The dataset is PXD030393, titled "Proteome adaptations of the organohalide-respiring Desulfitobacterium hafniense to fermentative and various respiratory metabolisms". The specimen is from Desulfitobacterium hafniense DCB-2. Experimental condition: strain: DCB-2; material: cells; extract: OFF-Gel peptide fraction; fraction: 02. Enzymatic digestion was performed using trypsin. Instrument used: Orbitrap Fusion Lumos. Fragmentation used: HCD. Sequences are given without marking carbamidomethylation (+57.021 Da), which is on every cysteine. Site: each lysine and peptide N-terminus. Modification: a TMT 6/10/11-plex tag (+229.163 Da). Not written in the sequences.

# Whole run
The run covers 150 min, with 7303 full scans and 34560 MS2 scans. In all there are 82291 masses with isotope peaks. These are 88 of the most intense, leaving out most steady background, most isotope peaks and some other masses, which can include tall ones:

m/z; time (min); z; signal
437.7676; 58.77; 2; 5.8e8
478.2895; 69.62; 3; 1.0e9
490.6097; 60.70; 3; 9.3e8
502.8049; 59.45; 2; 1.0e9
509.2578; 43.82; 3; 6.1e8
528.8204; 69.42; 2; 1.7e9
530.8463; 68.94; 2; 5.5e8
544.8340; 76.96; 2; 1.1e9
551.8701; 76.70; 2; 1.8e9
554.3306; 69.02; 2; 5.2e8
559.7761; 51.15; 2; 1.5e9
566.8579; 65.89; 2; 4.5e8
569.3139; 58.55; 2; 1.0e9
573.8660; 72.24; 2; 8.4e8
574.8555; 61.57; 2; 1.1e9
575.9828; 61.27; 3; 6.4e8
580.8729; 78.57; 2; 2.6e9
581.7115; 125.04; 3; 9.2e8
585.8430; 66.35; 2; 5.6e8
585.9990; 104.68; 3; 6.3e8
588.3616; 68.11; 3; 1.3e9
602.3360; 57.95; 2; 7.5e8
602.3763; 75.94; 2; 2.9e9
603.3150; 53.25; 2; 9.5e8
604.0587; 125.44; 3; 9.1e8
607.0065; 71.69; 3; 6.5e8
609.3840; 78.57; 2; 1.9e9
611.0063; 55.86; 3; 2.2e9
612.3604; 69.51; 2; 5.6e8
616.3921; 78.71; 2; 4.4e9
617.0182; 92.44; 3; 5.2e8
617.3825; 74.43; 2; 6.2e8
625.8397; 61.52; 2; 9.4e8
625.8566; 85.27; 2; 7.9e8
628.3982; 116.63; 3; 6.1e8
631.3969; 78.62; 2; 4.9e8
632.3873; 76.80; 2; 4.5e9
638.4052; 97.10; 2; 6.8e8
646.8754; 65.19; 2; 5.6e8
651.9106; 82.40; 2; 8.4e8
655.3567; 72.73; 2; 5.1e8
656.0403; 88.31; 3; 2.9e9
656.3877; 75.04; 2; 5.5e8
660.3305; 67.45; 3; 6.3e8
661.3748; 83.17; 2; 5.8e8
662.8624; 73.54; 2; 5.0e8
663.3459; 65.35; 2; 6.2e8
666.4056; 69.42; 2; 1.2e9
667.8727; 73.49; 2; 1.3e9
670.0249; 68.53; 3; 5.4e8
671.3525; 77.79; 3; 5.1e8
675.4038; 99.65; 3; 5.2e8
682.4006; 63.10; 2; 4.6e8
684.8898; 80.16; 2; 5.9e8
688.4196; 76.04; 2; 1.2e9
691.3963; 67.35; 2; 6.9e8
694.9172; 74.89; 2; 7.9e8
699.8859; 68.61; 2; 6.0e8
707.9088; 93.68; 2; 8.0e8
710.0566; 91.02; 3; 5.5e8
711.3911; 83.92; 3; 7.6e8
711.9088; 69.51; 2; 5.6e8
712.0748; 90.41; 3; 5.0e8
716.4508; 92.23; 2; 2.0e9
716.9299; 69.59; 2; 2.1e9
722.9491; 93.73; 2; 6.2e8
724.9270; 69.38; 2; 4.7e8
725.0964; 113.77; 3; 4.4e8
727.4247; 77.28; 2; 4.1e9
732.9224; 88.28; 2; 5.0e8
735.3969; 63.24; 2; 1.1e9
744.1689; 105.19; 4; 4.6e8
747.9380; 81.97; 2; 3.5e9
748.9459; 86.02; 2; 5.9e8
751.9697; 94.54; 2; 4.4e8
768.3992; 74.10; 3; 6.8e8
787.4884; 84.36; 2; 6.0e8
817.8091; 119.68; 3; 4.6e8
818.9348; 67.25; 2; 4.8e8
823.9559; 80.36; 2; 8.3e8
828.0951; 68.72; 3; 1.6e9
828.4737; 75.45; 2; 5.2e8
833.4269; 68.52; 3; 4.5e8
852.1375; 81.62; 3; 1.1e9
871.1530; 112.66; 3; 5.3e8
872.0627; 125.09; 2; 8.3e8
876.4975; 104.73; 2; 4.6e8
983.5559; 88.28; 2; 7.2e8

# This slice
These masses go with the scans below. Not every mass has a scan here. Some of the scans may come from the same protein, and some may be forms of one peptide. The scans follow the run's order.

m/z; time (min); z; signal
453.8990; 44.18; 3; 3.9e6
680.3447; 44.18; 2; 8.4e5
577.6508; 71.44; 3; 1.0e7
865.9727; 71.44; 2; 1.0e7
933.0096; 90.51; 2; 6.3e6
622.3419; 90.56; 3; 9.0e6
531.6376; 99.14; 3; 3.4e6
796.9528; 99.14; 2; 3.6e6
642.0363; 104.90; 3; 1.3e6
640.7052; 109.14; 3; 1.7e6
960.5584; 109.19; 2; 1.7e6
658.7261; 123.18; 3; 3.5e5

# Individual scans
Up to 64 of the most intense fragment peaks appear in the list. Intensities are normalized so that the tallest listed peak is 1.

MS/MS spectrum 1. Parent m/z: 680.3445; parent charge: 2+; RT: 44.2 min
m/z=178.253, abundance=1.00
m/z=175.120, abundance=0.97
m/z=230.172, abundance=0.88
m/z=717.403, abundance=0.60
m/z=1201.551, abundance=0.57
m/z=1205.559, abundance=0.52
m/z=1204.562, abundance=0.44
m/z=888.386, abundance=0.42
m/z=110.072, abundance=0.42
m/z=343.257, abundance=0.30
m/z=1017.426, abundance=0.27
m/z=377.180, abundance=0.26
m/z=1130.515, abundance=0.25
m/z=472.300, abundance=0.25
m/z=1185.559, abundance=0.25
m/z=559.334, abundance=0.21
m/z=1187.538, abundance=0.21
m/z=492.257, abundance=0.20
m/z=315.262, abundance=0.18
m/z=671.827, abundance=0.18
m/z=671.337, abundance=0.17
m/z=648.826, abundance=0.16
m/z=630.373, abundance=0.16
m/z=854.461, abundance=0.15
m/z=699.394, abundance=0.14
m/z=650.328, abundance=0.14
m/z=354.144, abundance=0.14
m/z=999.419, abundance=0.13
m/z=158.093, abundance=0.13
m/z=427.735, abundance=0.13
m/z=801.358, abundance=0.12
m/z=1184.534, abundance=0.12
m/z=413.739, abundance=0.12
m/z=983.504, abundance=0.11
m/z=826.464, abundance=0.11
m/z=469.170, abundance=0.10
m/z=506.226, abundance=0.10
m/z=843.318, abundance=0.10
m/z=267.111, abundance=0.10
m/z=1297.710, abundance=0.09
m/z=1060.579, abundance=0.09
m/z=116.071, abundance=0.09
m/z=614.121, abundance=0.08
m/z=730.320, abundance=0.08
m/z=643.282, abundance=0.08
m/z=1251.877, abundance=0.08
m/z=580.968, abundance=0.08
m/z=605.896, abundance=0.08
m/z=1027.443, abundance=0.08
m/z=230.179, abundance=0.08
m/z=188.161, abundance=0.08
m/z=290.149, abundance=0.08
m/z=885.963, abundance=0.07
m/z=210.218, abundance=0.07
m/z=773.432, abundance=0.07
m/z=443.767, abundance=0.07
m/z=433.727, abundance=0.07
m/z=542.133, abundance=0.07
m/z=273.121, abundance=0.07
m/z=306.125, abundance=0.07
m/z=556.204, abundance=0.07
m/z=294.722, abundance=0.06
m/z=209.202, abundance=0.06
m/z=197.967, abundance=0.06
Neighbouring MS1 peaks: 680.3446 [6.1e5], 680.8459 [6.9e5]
Top candidate: LESASHESDR
Estimated probability: 99%
Runners-up: n/a
Assignments: imm(H) 110.072; y1-NH3 158.093; y1 175.120; intact tag 230.172; int. HE 267.111; y2-NH3 273.121; y2 290.149; a1 315.262; b1 343.257; int. SHE 354.144; y3 377.180; b6++ 427.735; int. HESD 469.170; b2 472.300; b7++ 492.257; y4 506.226; b3 559.334; b4 630.373; y5 643.282; precursor-H2O++ 671.337; precursor-NH3++ 671.827; b5-H2O 699.394; b5 717.403; y6 730.320; y7 801.358; a6 826.464; b6 854.461; y8 888.386; b7 983.504; y9-H2O 999.419; y9 1017.426; b9 1185.559

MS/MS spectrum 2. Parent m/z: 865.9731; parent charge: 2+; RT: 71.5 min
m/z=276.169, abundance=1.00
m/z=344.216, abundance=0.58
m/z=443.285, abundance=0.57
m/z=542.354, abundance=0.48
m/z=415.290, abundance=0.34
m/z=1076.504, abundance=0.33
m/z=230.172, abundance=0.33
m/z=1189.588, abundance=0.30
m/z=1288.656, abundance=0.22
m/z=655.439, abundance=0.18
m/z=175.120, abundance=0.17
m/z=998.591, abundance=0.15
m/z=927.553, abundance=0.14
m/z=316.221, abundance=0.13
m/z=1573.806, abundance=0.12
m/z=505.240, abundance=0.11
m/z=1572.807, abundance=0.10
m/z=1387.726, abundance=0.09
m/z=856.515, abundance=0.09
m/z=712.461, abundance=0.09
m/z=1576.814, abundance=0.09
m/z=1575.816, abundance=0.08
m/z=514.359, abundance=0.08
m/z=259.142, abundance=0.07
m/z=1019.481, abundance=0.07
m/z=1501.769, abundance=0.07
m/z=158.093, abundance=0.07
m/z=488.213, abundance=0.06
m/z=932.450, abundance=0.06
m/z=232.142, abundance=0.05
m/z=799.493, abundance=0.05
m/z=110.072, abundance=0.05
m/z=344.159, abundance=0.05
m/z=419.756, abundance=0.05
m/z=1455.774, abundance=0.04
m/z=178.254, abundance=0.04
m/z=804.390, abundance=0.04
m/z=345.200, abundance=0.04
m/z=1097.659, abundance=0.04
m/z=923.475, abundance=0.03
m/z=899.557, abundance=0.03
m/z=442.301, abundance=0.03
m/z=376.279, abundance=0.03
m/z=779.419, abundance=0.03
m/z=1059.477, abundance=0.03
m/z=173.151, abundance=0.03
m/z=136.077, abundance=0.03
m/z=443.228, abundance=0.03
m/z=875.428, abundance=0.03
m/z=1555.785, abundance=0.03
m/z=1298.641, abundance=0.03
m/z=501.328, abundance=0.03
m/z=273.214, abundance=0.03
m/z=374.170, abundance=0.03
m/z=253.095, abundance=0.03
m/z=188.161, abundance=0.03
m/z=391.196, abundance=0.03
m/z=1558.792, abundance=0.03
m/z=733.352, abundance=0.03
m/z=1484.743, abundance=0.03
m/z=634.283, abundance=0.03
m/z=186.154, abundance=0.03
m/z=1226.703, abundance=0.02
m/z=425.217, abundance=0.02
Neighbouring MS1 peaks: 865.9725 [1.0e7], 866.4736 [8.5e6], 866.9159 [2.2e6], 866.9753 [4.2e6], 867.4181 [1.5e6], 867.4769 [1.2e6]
Top candidate: NVVIGSGAAVENDTR
Estimated probability: 99%
Runners-up: n/a
Assignments: y1-NH3 158.093; y1 175.120; intact tag 230.172; y2-NH3 259.142; y2 276.169; a1 316.221; b1 344.216; y3-NH3 374.170; y3 391.196; a2 415.290; b2 443.285; y4-NH3 488.213; y4 505.240; a3 514.359; b3 542.354; y5 634.283; b4 655.439; b5 712.461; y6 733.352; b6 799.493; y7 804.390; b7 856.515; y8 875.428; a8 899.557; b8 927.553; y9 932.450; b9 998.591; y10 1019.481; y11-NH3 1059.477; y11 1076.504; b10 1097.659; y12 1189.588; b11 1226.703; y13 1288.656; y14 1387.726; b13 1455.774

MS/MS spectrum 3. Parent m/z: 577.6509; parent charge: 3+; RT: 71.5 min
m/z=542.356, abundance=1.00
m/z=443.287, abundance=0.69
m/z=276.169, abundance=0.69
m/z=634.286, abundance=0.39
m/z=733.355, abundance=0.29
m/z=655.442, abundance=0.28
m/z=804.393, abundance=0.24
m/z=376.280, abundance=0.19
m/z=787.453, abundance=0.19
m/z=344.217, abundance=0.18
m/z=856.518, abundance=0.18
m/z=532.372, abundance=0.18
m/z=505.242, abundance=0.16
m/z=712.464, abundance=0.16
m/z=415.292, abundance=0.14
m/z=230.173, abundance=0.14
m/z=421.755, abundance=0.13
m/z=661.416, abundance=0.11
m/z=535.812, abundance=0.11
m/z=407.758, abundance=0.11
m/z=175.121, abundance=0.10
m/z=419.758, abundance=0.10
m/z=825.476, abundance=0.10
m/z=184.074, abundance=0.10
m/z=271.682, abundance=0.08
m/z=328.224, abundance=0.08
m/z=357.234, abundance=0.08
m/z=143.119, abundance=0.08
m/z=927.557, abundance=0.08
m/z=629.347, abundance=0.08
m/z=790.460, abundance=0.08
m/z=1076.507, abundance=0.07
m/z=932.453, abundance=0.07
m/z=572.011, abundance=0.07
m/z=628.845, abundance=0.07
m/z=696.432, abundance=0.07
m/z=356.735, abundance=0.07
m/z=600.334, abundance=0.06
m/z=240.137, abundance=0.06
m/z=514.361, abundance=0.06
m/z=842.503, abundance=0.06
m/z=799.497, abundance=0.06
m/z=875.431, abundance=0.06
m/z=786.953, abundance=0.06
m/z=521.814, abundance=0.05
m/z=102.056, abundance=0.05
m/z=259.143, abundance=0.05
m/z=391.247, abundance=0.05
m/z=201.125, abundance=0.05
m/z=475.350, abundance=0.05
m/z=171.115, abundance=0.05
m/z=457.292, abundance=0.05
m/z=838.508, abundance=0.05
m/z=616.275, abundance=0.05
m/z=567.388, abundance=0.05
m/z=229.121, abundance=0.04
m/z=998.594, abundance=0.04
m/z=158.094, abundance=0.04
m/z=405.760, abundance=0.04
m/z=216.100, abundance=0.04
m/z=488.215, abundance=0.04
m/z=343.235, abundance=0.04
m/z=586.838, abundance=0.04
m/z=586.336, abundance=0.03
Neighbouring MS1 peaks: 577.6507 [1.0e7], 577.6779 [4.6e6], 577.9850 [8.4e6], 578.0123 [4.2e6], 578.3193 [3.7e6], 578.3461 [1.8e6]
The same neutral mass as scan 2, at another charge and at about the same time. Recurring here: that scan's y2, y4, y5, y6, y7, y8, y9 and y11.
Top candidate: NVVIGSGAAVENDTR
Estimated probability: 99%
Runners-up: n/a
Assignments: imm(E) 102.056; int. IG-CO 143.119; y1-NH3 158.094; int. IG 171.115; y1 175.121; int. VE-CO 201.125; int. SGA 216.100; int. VE 229.121; intact tag 230.173; y2-NH3 259.143; y2 276.169; b1 344.217; a2 415.292; b2 443.287; y4-NH3 488.215; y4 505.242; a3 514.361; b3 542.356; y5-H2O 616.275; y5 634.286; b4 655.442; b5 712.464; y6 733.355; b6 799.497; y7 804.393; b7-H2O 838.508; b7 856.518; y8 875.431; b8 927.557; y9 932.453; b9 998.594; y11 1076.507

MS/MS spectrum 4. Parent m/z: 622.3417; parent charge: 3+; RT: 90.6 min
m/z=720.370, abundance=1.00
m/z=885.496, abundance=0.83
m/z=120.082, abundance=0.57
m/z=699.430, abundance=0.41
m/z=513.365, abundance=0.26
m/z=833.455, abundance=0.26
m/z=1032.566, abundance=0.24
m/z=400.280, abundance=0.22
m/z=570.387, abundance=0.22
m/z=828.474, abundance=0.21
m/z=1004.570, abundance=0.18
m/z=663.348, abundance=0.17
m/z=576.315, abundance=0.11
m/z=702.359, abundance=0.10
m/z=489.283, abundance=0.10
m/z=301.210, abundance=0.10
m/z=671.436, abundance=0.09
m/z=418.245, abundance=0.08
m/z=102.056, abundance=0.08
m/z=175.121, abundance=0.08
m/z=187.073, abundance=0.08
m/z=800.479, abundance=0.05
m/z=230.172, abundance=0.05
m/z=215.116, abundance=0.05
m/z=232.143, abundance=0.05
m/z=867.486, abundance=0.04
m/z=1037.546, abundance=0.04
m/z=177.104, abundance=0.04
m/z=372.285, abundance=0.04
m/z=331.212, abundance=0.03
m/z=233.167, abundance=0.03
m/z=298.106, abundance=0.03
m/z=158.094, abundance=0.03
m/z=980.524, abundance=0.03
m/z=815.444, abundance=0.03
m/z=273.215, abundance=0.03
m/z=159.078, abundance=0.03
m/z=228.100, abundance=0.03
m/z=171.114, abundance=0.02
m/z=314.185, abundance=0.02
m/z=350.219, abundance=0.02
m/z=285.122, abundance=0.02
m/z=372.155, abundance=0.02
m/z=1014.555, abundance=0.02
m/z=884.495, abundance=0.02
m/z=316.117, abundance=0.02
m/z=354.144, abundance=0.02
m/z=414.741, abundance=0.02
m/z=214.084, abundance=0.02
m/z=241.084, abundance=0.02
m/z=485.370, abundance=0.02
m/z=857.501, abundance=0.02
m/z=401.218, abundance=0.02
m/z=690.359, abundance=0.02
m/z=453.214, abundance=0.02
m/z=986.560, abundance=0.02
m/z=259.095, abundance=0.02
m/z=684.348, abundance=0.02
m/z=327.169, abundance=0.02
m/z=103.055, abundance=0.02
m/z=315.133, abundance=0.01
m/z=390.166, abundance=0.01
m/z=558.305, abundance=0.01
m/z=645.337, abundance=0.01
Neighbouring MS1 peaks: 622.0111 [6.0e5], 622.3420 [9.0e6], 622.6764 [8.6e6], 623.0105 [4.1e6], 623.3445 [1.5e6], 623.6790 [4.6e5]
Top candidate: AVLGEEGFIGSSASVGR
Estimated probability: 99%
Runners-up: n/a
Assignments: imm(E) 102.056; imm(F) 120.082; y1-NH3 158.094; int. SA 159.078; int. LG 171.114; y1 175.121; int. GE 187.073; y2-NH3 215.116; intact tag 230.172; y2 232.143; int. EE-H2O 241.084; int. EE 259.095; a1 273.215; int. GEE-H2O 298.106; b1 301.210; y3-NH3 314.185; int. GEE 316.117; y3 331.212; a2 372.285; b2 400.280; y4-NH3 401.218; y4 418.245; a3 485.370; y5 489.283; b3 513.365; y6-H2O 558.305; b4 570.387; y6 576.315; y7-H2O 645.337; y7 663.348; a5 671.436; b5 699.430; y8-H2O 702.359; y8 720.370; a6 800.479; y9-H2O 815.444; b6 828.474; y9 833.455; a7 857.501; b7-H2O 867.486; b7 885.496; y10 980.524; a8 1004.570; b8-H2O 1014.555; b8 1032.566; y11 1037.546

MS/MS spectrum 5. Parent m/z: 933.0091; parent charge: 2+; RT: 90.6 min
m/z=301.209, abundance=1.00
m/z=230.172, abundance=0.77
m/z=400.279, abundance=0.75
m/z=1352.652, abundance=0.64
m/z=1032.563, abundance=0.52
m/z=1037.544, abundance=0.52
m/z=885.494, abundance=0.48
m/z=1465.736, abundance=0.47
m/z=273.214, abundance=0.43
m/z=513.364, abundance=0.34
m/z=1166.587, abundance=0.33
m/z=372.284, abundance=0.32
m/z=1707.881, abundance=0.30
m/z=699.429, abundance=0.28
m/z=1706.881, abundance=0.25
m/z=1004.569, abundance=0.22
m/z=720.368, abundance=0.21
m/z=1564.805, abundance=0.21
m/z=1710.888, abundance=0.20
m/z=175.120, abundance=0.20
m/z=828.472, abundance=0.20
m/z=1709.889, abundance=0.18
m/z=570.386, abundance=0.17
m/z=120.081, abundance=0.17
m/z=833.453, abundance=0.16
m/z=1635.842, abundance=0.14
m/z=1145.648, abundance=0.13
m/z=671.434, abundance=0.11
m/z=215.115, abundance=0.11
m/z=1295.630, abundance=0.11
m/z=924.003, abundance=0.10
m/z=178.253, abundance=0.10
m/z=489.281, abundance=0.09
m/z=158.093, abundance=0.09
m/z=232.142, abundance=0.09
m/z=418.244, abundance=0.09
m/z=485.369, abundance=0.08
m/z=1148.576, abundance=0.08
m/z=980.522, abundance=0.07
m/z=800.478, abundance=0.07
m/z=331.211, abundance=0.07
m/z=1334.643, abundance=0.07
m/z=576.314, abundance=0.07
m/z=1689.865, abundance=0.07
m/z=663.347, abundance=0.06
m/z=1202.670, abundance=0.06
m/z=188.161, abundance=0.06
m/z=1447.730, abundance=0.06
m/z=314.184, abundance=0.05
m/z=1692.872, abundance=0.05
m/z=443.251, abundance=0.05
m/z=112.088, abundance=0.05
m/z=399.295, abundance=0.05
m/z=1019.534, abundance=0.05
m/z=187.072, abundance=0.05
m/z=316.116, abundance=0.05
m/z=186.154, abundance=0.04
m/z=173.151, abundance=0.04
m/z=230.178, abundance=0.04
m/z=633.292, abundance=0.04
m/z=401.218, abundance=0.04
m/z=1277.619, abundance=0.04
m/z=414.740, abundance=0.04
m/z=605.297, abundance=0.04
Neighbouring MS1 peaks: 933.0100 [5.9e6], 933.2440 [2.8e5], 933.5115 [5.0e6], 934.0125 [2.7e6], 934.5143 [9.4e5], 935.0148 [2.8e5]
Same neutral mass as scan 4, in a different charge state and at about the same time. Shared peaks include that scan's y4, y5, y6, y7, y8, y9, y10 and y11.
Top candidate: AVLGEEGFIGSSASVGR
Estimated probability: 99%
Runners-up: n/a
Assignments: imm(R-NH3) 112.088; imm(F) 120.081; y1-NH3 158.093; y1 175.120; int. GE 187.072; y2-NH3 215.115; intact tag 230.172; y2 232.142; a1 273.214; b1 301.209; y3-NH3 314.184; int. GEE 316.116; y3 331.211; a2 372.284; b2 400.279; y4-NH3 401.218; y4 418.244; a3 485.369; y5 489.281; b3 513.364; b4 570.386; y6 576.314; y7 663.347; a5 671.434; b5 699.429; y8 720.368; a6 800.478; b6 828.472; y9 833.453; b7 885.494; precursor-H2O++ 924.003; y10 980.522; a8 1004.569; y11-H2O 1019.534; b8 1032.563; y11 1037.544; b9 1145.648; y12-H2O 1148.576; y12 1166.587; b10 1202.670; y13-H2O 1277.619; y13 1295.630; y14-H2O 1334.643; y14 1352.652; y15-H2O 1447.730; y15 1465.736; y16 1564.805

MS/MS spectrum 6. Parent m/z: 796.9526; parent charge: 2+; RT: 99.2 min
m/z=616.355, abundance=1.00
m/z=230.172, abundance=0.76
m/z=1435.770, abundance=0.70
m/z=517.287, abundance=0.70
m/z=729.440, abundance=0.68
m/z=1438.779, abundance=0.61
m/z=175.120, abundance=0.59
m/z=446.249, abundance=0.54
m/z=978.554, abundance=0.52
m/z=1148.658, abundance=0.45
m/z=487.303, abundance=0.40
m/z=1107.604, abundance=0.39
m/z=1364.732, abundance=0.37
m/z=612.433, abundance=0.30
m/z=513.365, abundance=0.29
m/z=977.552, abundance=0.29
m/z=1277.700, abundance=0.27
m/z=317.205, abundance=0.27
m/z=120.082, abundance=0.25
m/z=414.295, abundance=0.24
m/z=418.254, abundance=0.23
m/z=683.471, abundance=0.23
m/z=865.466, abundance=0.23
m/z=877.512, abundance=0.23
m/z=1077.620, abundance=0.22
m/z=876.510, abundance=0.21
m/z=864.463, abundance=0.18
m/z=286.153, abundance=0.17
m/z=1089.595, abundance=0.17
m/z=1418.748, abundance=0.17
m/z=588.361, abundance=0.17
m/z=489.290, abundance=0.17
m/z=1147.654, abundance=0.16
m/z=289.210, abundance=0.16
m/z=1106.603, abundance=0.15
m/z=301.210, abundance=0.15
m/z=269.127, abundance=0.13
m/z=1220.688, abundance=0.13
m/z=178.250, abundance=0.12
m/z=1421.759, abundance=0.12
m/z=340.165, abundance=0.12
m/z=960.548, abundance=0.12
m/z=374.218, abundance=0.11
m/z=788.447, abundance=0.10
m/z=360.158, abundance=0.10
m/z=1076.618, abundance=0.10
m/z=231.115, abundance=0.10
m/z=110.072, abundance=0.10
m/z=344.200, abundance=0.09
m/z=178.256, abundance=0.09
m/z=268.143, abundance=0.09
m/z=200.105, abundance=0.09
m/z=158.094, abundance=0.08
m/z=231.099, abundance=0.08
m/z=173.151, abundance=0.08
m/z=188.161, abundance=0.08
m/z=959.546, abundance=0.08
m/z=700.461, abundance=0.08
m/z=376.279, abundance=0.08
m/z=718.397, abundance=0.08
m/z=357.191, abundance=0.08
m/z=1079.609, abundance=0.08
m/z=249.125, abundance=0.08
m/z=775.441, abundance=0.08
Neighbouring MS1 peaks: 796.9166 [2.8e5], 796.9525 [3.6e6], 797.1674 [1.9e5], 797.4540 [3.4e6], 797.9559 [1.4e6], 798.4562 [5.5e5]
Top candidate: SEAVIFTELAQR
Estimated probability: 99%
Runners-up: n/a
Assignments: imm(F) 120.082; y1-NH3 158.094; y1 175.120; int. AQ 200.105; intact tag 230.172; int. TE 231.099; int. FT-H2O 231.115; int. FT 249.125; y2-NH3 286.153; a1 289.210; b1 317.205; y3-NH3 357.191; y3 374.218; a2 418.254; b2 446.249; y4 487.303; a3 489.290; b3 517.287; a4 588.361; b4 616.355; b5 729.440; y7 864.463; b6 876.510; b6 13C 877.512; b7-H2O 959.546; b7 977.552; y9 1076.618; b8 1106.603; y10 1147.654

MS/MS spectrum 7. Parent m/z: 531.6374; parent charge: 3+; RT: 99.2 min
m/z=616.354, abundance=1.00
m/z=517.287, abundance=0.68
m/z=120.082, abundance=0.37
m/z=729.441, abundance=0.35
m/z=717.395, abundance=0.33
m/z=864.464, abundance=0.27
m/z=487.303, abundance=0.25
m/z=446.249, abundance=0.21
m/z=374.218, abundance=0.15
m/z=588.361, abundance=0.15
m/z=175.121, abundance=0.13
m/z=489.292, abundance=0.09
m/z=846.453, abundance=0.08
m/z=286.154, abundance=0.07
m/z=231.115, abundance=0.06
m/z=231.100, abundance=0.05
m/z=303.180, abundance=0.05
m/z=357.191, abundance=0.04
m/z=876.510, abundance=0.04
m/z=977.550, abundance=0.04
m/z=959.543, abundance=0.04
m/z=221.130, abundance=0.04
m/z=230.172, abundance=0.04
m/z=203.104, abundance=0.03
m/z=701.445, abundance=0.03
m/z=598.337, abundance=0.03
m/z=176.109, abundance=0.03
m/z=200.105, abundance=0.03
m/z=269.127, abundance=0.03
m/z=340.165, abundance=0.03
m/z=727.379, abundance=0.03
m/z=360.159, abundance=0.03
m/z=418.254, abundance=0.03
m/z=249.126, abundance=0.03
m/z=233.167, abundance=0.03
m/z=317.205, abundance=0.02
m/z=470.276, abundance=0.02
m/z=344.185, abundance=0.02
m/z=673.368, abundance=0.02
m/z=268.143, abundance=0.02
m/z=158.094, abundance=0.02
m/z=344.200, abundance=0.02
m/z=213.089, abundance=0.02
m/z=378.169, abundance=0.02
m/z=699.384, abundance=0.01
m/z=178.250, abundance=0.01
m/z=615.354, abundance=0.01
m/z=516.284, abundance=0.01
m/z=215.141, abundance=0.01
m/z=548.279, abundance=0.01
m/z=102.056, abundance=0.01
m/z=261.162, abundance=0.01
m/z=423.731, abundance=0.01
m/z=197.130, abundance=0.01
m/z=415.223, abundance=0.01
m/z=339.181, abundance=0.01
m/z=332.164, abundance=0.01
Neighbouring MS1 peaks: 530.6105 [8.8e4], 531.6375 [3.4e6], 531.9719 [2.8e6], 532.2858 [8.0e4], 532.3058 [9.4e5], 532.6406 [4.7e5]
Same neutral mass as scan 6, in a different charge state and at about the same time. Shared peaks include that scan's b3, b4, b5, b6, y1, y3, y4 and y7.
Top candidate: SEAVIFTELAQR
Estimated probability: 98%
Runners-up: n/a
Assignments: imm(E) 102.056; imm(F) 120.082; y1-NH3 158.094; y1 175.121; int. AQ 200.105; int. TE-CO 203.104; int. TE-H2O 213.089; int. FT-CO 221.130; intact tag 230.172; int. TE 231.100; int. FT-H2O 231.115; int. IF-CO 233.167; int. FT 249.126; int. IF 261.162; y2-NH3 286.154; y2 303.180; b1 317.205; int. TEL 344.185; y3-NH3 357.191; int. FTE-H2O 360.159; y3 374.218; int. FTE 378.169; int. TELA 415.223; a2 418.254; y7-H2O++ 423.731; b2 446.249; y4-NH3 470.276; y4 487.303; a3 489.292; b3 517.287; a4 588.361; b4 616.354; y6-H2O 699.384; a5 701.445; y6 717.395; b5 729.441; y7-H2O 846.453; y7 864.464; b6 876.510; b7-H2O 959.543

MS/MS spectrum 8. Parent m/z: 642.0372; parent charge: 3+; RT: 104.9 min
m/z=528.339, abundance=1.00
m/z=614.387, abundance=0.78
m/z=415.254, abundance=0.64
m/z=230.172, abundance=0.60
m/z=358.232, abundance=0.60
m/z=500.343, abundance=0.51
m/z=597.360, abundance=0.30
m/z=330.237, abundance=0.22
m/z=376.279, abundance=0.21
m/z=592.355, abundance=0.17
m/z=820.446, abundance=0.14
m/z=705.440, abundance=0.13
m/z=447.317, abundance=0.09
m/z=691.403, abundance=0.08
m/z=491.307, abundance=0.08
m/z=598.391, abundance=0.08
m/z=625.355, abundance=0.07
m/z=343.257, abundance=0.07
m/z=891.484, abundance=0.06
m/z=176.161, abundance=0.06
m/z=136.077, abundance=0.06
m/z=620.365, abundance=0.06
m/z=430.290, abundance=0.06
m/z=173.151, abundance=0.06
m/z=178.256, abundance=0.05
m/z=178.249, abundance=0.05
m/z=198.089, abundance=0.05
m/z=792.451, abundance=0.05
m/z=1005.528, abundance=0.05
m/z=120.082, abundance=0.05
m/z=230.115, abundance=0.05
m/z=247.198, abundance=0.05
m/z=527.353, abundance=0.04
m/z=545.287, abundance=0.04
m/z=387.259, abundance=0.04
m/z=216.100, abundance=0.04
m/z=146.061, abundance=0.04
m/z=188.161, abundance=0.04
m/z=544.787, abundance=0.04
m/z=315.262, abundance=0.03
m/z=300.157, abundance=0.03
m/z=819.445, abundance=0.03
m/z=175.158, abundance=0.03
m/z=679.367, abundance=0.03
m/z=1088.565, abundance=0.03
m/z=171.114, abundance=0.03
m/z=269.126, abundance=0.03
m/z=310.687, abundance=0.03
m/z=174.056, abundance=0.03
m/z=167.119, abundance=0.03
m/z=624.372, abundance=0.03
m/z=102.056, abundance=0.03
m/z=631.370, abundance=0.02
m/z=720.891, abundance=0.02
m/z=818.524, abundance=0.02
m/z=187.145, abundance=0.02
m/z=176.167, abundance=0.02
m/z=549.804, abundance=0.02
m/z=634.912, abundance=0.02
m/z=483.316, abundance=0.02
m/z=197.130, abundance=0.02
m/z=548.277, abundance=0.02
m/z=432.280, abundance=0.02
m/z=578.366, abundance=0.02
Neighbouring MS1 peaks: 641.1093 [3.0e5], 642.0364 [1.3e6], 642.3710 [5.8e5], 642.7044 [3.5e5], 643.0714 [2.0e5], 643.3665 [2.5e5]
Top candidate: ISW[+3.9949]AEANTLLTDK
Estimated probability: 90%
Runners-up: n/a
Assignments: imm(E) 102.056; intact tag 230.172; a1 315.262; b1 343.257; y1 376.279; b2 430.290; y2 491.307; y3 592.355; b3 620.365; b4 691.403; y4 705.440; a5 792.451; y5 818.524; b5 820.446; b6 891.484; b7 1005.528; b8-H2O 1088.565

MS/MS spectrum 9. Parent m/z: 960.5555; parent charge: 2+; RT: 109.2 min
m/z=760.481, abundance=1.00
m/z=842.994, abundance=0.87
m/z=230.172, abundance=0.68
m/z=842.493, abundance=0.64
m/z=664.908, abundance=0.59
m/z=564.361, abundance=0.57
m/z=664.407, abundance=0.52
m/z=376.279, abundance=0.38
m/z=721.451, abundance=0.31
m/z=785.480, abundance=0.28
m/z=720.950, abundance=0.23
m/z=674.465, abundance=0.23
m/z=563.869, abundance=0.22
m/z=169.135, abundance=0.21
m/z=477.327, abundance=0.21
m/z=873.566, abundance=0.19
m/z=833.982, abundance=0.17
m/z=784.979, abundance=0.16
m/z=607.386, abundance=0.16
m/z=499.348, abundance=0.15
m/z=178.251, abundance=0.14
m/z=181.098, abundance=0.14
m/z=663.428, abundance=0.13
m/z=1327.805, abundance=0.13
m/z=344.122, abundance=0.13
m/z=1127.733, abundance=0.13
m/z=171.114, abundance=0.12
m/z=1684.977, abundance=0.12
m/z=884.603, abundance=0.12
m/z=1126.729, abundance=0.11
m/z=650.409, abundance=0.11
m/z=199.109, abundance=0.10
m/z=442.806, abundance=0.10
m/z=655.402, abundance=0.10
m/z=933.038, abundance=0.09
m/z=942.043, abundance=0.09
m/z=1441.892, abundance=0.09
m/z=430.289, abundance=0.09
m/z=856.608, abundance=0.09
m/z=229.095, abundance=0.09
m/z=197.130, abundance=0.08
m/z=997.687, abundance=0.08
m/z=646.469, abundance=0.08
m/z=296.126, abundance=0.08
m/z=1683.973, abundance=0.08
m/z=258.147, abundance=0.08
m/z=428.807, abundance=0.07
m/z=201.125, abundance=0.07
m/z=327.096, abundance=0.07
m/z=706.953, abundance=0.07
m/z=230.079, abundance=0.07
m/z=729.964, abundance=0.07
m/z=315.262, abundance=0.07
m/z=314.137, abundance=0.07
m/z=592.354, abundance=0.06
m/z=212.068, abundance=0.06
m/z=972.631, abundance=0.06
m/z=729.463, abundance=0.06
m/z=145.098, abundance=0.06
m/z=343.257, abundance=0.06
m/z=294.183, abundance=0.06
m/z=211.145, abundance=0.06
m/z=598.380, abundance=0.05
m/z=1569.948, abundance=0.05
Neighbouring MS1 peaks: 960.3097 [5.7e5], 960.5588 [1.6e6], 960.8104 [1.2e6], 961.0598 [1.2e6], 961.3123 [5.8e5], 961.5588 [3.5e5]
Relative to scan 8, the neutral mass is about 3.99 Da lighter. Recurring here: scan 8's b1, b2, y1 and y3.
Top candidate: ISWAEANTLLTDK
Estimated probability: 50%
Runners-up: other (50%)
Assignments: intact tag 230.172; a1 315.262; b1 343.257; y1 376.279; b2 430.289; y3 592.354

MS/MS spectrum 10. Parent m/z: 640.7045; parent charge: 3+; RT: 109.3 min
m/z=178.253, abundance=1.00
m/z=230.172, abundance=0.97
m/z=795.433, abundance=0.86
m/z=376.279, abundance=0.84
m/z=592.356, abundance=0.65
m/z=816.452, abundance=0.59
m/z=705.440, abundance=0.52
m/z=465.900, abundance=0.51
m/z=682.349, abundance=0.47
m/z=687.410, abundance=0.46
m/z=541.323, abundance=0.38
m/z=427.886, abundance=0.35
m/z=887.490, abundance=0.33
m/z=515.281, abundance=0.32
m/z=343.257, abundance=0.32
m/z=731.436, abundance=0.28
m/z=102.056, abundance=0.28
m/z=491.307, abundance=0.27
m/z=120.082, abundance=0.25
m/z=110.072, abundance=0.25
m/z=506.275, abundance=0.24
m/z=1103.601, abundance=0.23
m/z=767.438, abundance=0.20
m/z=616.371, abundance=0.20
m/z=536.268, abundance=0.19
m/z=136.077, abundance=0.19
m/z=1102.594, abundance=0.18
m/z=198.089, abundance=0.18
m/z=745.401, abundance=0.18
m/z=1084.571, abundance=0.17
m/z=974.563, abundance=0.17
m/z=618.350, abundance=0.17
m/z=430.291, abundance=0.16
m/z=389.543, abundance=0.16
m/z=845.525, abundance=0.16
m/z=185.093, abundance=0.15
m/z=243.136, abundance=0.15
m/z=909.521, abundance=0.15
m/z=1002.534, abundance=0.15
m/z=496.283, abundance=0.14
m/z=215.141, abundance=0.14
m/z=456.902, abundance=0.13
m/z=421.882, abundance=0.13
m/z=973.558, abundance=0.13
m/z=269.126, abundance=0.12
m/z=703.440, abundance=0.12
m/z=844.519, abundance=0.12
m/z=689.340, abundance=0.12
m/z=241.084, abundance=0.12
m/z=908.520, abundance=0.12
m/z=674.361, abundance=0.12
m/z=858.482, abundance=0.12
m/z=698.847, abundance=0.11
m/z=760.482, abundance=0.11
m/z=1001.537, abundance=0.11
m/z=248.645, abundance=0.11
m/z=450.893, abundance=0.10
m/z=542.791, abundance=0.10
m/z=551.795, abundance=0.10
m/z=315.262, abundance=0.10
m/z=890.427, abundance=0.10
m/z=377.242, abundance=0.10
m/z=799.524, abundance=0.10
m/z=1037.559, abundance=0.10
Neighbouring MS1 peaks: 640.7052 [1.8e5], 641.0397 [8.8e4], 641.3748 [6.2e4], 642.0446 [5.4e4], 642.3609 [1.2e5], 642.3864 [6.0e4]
Compared with scan 8, the neutral mass is about 4.00 Da lighter. The peaks in common include that scan's b1, b2, y1, y2, y3 and y4. Moved by the same mass: that scan's b3 to 616.371, b4 to 687.410, b5 to 816.452, b6 to 887.490, b7 to 1001.537.
Top candidate: ISWAEANTLLTDK
Estimated probability: 99%
Runners-up: n/a
Assignments: imm(E) 102.056; intact tag 230.172; a1 315.262; b1 343.257; y1 376.279; b2 430.291; y2 491.307; y3 592.356; b3 616.371; b4 687.410; y4 705.440; b5 816.452; b6 887.490; b7 1001.537; b8-H2O 1084.571

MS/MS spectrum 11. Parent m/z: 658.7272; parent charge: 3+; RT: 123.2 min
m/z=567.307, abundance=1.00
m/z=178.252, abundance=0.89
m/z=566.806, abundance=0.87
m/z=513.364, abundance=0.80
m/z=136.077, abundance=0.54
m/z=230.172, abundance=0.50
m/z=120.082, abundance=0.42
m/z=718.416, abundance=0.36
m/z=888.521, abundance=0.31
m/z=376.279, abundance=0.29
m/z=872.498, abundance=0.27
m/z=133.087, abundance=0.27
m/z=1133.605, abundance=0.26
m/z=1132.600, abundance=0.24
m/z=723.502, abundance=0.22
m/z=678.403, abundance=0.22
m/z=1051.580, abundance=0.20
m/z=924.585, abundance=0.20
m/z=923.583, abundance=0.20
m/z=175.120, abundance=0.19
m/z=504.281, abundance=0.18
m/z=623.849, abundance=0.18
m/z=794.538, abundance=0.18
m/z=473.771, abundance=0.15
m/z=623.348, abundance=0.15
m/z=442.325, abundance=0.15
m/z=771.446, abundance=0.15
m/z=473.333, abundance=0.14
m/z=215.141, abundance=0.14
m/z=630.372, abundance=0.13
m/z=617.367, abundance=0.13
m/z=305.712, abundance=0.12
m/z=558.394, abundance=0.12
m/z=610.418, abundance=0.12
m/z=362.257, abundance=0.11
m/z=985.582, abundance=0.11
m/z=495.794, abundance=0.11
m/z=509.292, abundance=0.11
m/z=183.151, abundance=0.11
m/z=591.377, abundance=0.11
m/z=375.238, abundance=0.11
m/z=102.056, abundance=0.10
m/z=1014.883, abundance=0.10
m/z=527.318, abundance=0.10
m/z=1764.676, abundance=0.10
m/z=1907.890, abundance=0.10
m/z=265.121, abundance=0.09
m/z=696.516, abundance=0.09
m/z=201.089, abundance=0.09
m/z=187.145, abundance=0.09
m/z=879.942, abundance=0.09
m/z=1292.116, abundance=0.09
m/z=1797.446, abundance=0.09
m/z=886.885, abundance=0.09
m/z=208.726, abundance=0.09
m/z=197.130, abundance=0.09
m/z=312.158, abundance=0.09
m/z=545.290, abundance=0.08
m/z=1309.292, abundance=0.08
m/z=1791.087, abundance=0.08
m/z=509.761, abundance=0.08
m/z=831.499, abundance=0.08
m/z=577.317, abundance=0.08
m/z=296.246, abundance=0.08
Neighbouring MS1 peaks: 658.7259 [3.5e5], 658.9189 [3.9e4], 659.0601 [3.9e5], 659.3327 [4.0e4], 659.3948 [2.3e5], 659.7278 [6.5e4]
Top candidate: VLAPLAEYGITLESLR
Estimated probability: 99%
Runners-up: n/a
Assignments: imm(E) 102.056; imm(Y) 136.077; y1 175.120; intact tag 230.172; y3 375.238; b2 442.325; y4 504.281; b3 513.364; b4 610.418; y5 617.367; y6 718.416; b5 723.502; b6 794.538; y7 831.499; y8 888.521; b7 923.583; b7 13C 924.585; y9 1051.580

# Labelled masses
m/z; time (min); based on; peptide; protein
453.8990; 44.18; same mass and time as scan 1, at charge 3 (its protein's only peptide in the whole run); LESASHESDR; histidine kinase (B8FSV5) (rests on one peptide)
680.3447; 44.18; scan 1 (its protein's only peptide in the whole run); LESASHESDR; histidine kinase (B8FSV5) (rests on one peptide)
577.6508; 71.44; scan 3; NVVIGSGAAVENDTR; UDP-3-O-(3-hydroxymyristoyl)-like protein (B8FWK5)
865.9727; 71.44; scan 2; NVVIGSGAAVENDTR; UDP-3-O-(3-hydroxymyristoyl)-like protein (B8FWK5)
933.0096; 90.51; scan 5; AVLGEEGFIGSSASVGR; UDP-3-O-(3-hydroxymyristoyl)-like protein (B8FWK5)
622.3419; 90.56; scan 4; AVLGEEGFIGSSASVGR; UDP-3-O-(3-hydroxymyristoyl)-like protein (B8FWK5)
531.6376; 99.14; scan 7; SEAVIFTELAQR; Trimethylamine-N-oxide reductase (Cytochrome c) (B8G0H6)
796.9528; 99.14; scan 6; SEAVIFTELAQR; Trimethylamine-N-oxide reductase (Cytochrome c) (B8G0H6)
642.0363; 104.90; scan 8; ISW[+3.9949]AEANTLLTDK; Trimethylamine-N-oxide reductase (Cytochrome c) (B8G0H6)
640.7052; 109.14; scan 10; ISWAEANTLLTDK; Trimethylamine-N-oxide reductase (Cytochrome c) (B8G0H6)
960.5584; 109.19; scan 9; ISWAEANTLLTDK (uncertain); Trimethylamine-N-oxide reductase (Cytochrome c) (B8G0H6), if the peptide is right
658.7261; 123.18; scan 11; VLAPLAEYGITLESLR; Trimethylamine-N-oxide reductase (Cytochrome c) (B8G0H6)

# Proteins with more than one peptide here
- Scans 2, 3, 4 and 5: 2 peptides of UDP-3-O-(3-hydroxymyristoyl)-like protein (Dhaf_4502, B8FWK5). These scans cover residues 120-136 and 196-210 of its 322 residues.
- Scans 6, 7, 8, 10 and 11: 3 peptides of Trimethylamine-N-oxide reductase (Cytochrome c) (Dhaf_4918, B8G0H6). These scans cover residues 74-86, 446-457 and 475-490 of its 668 residues. Scan 9 may belong here too.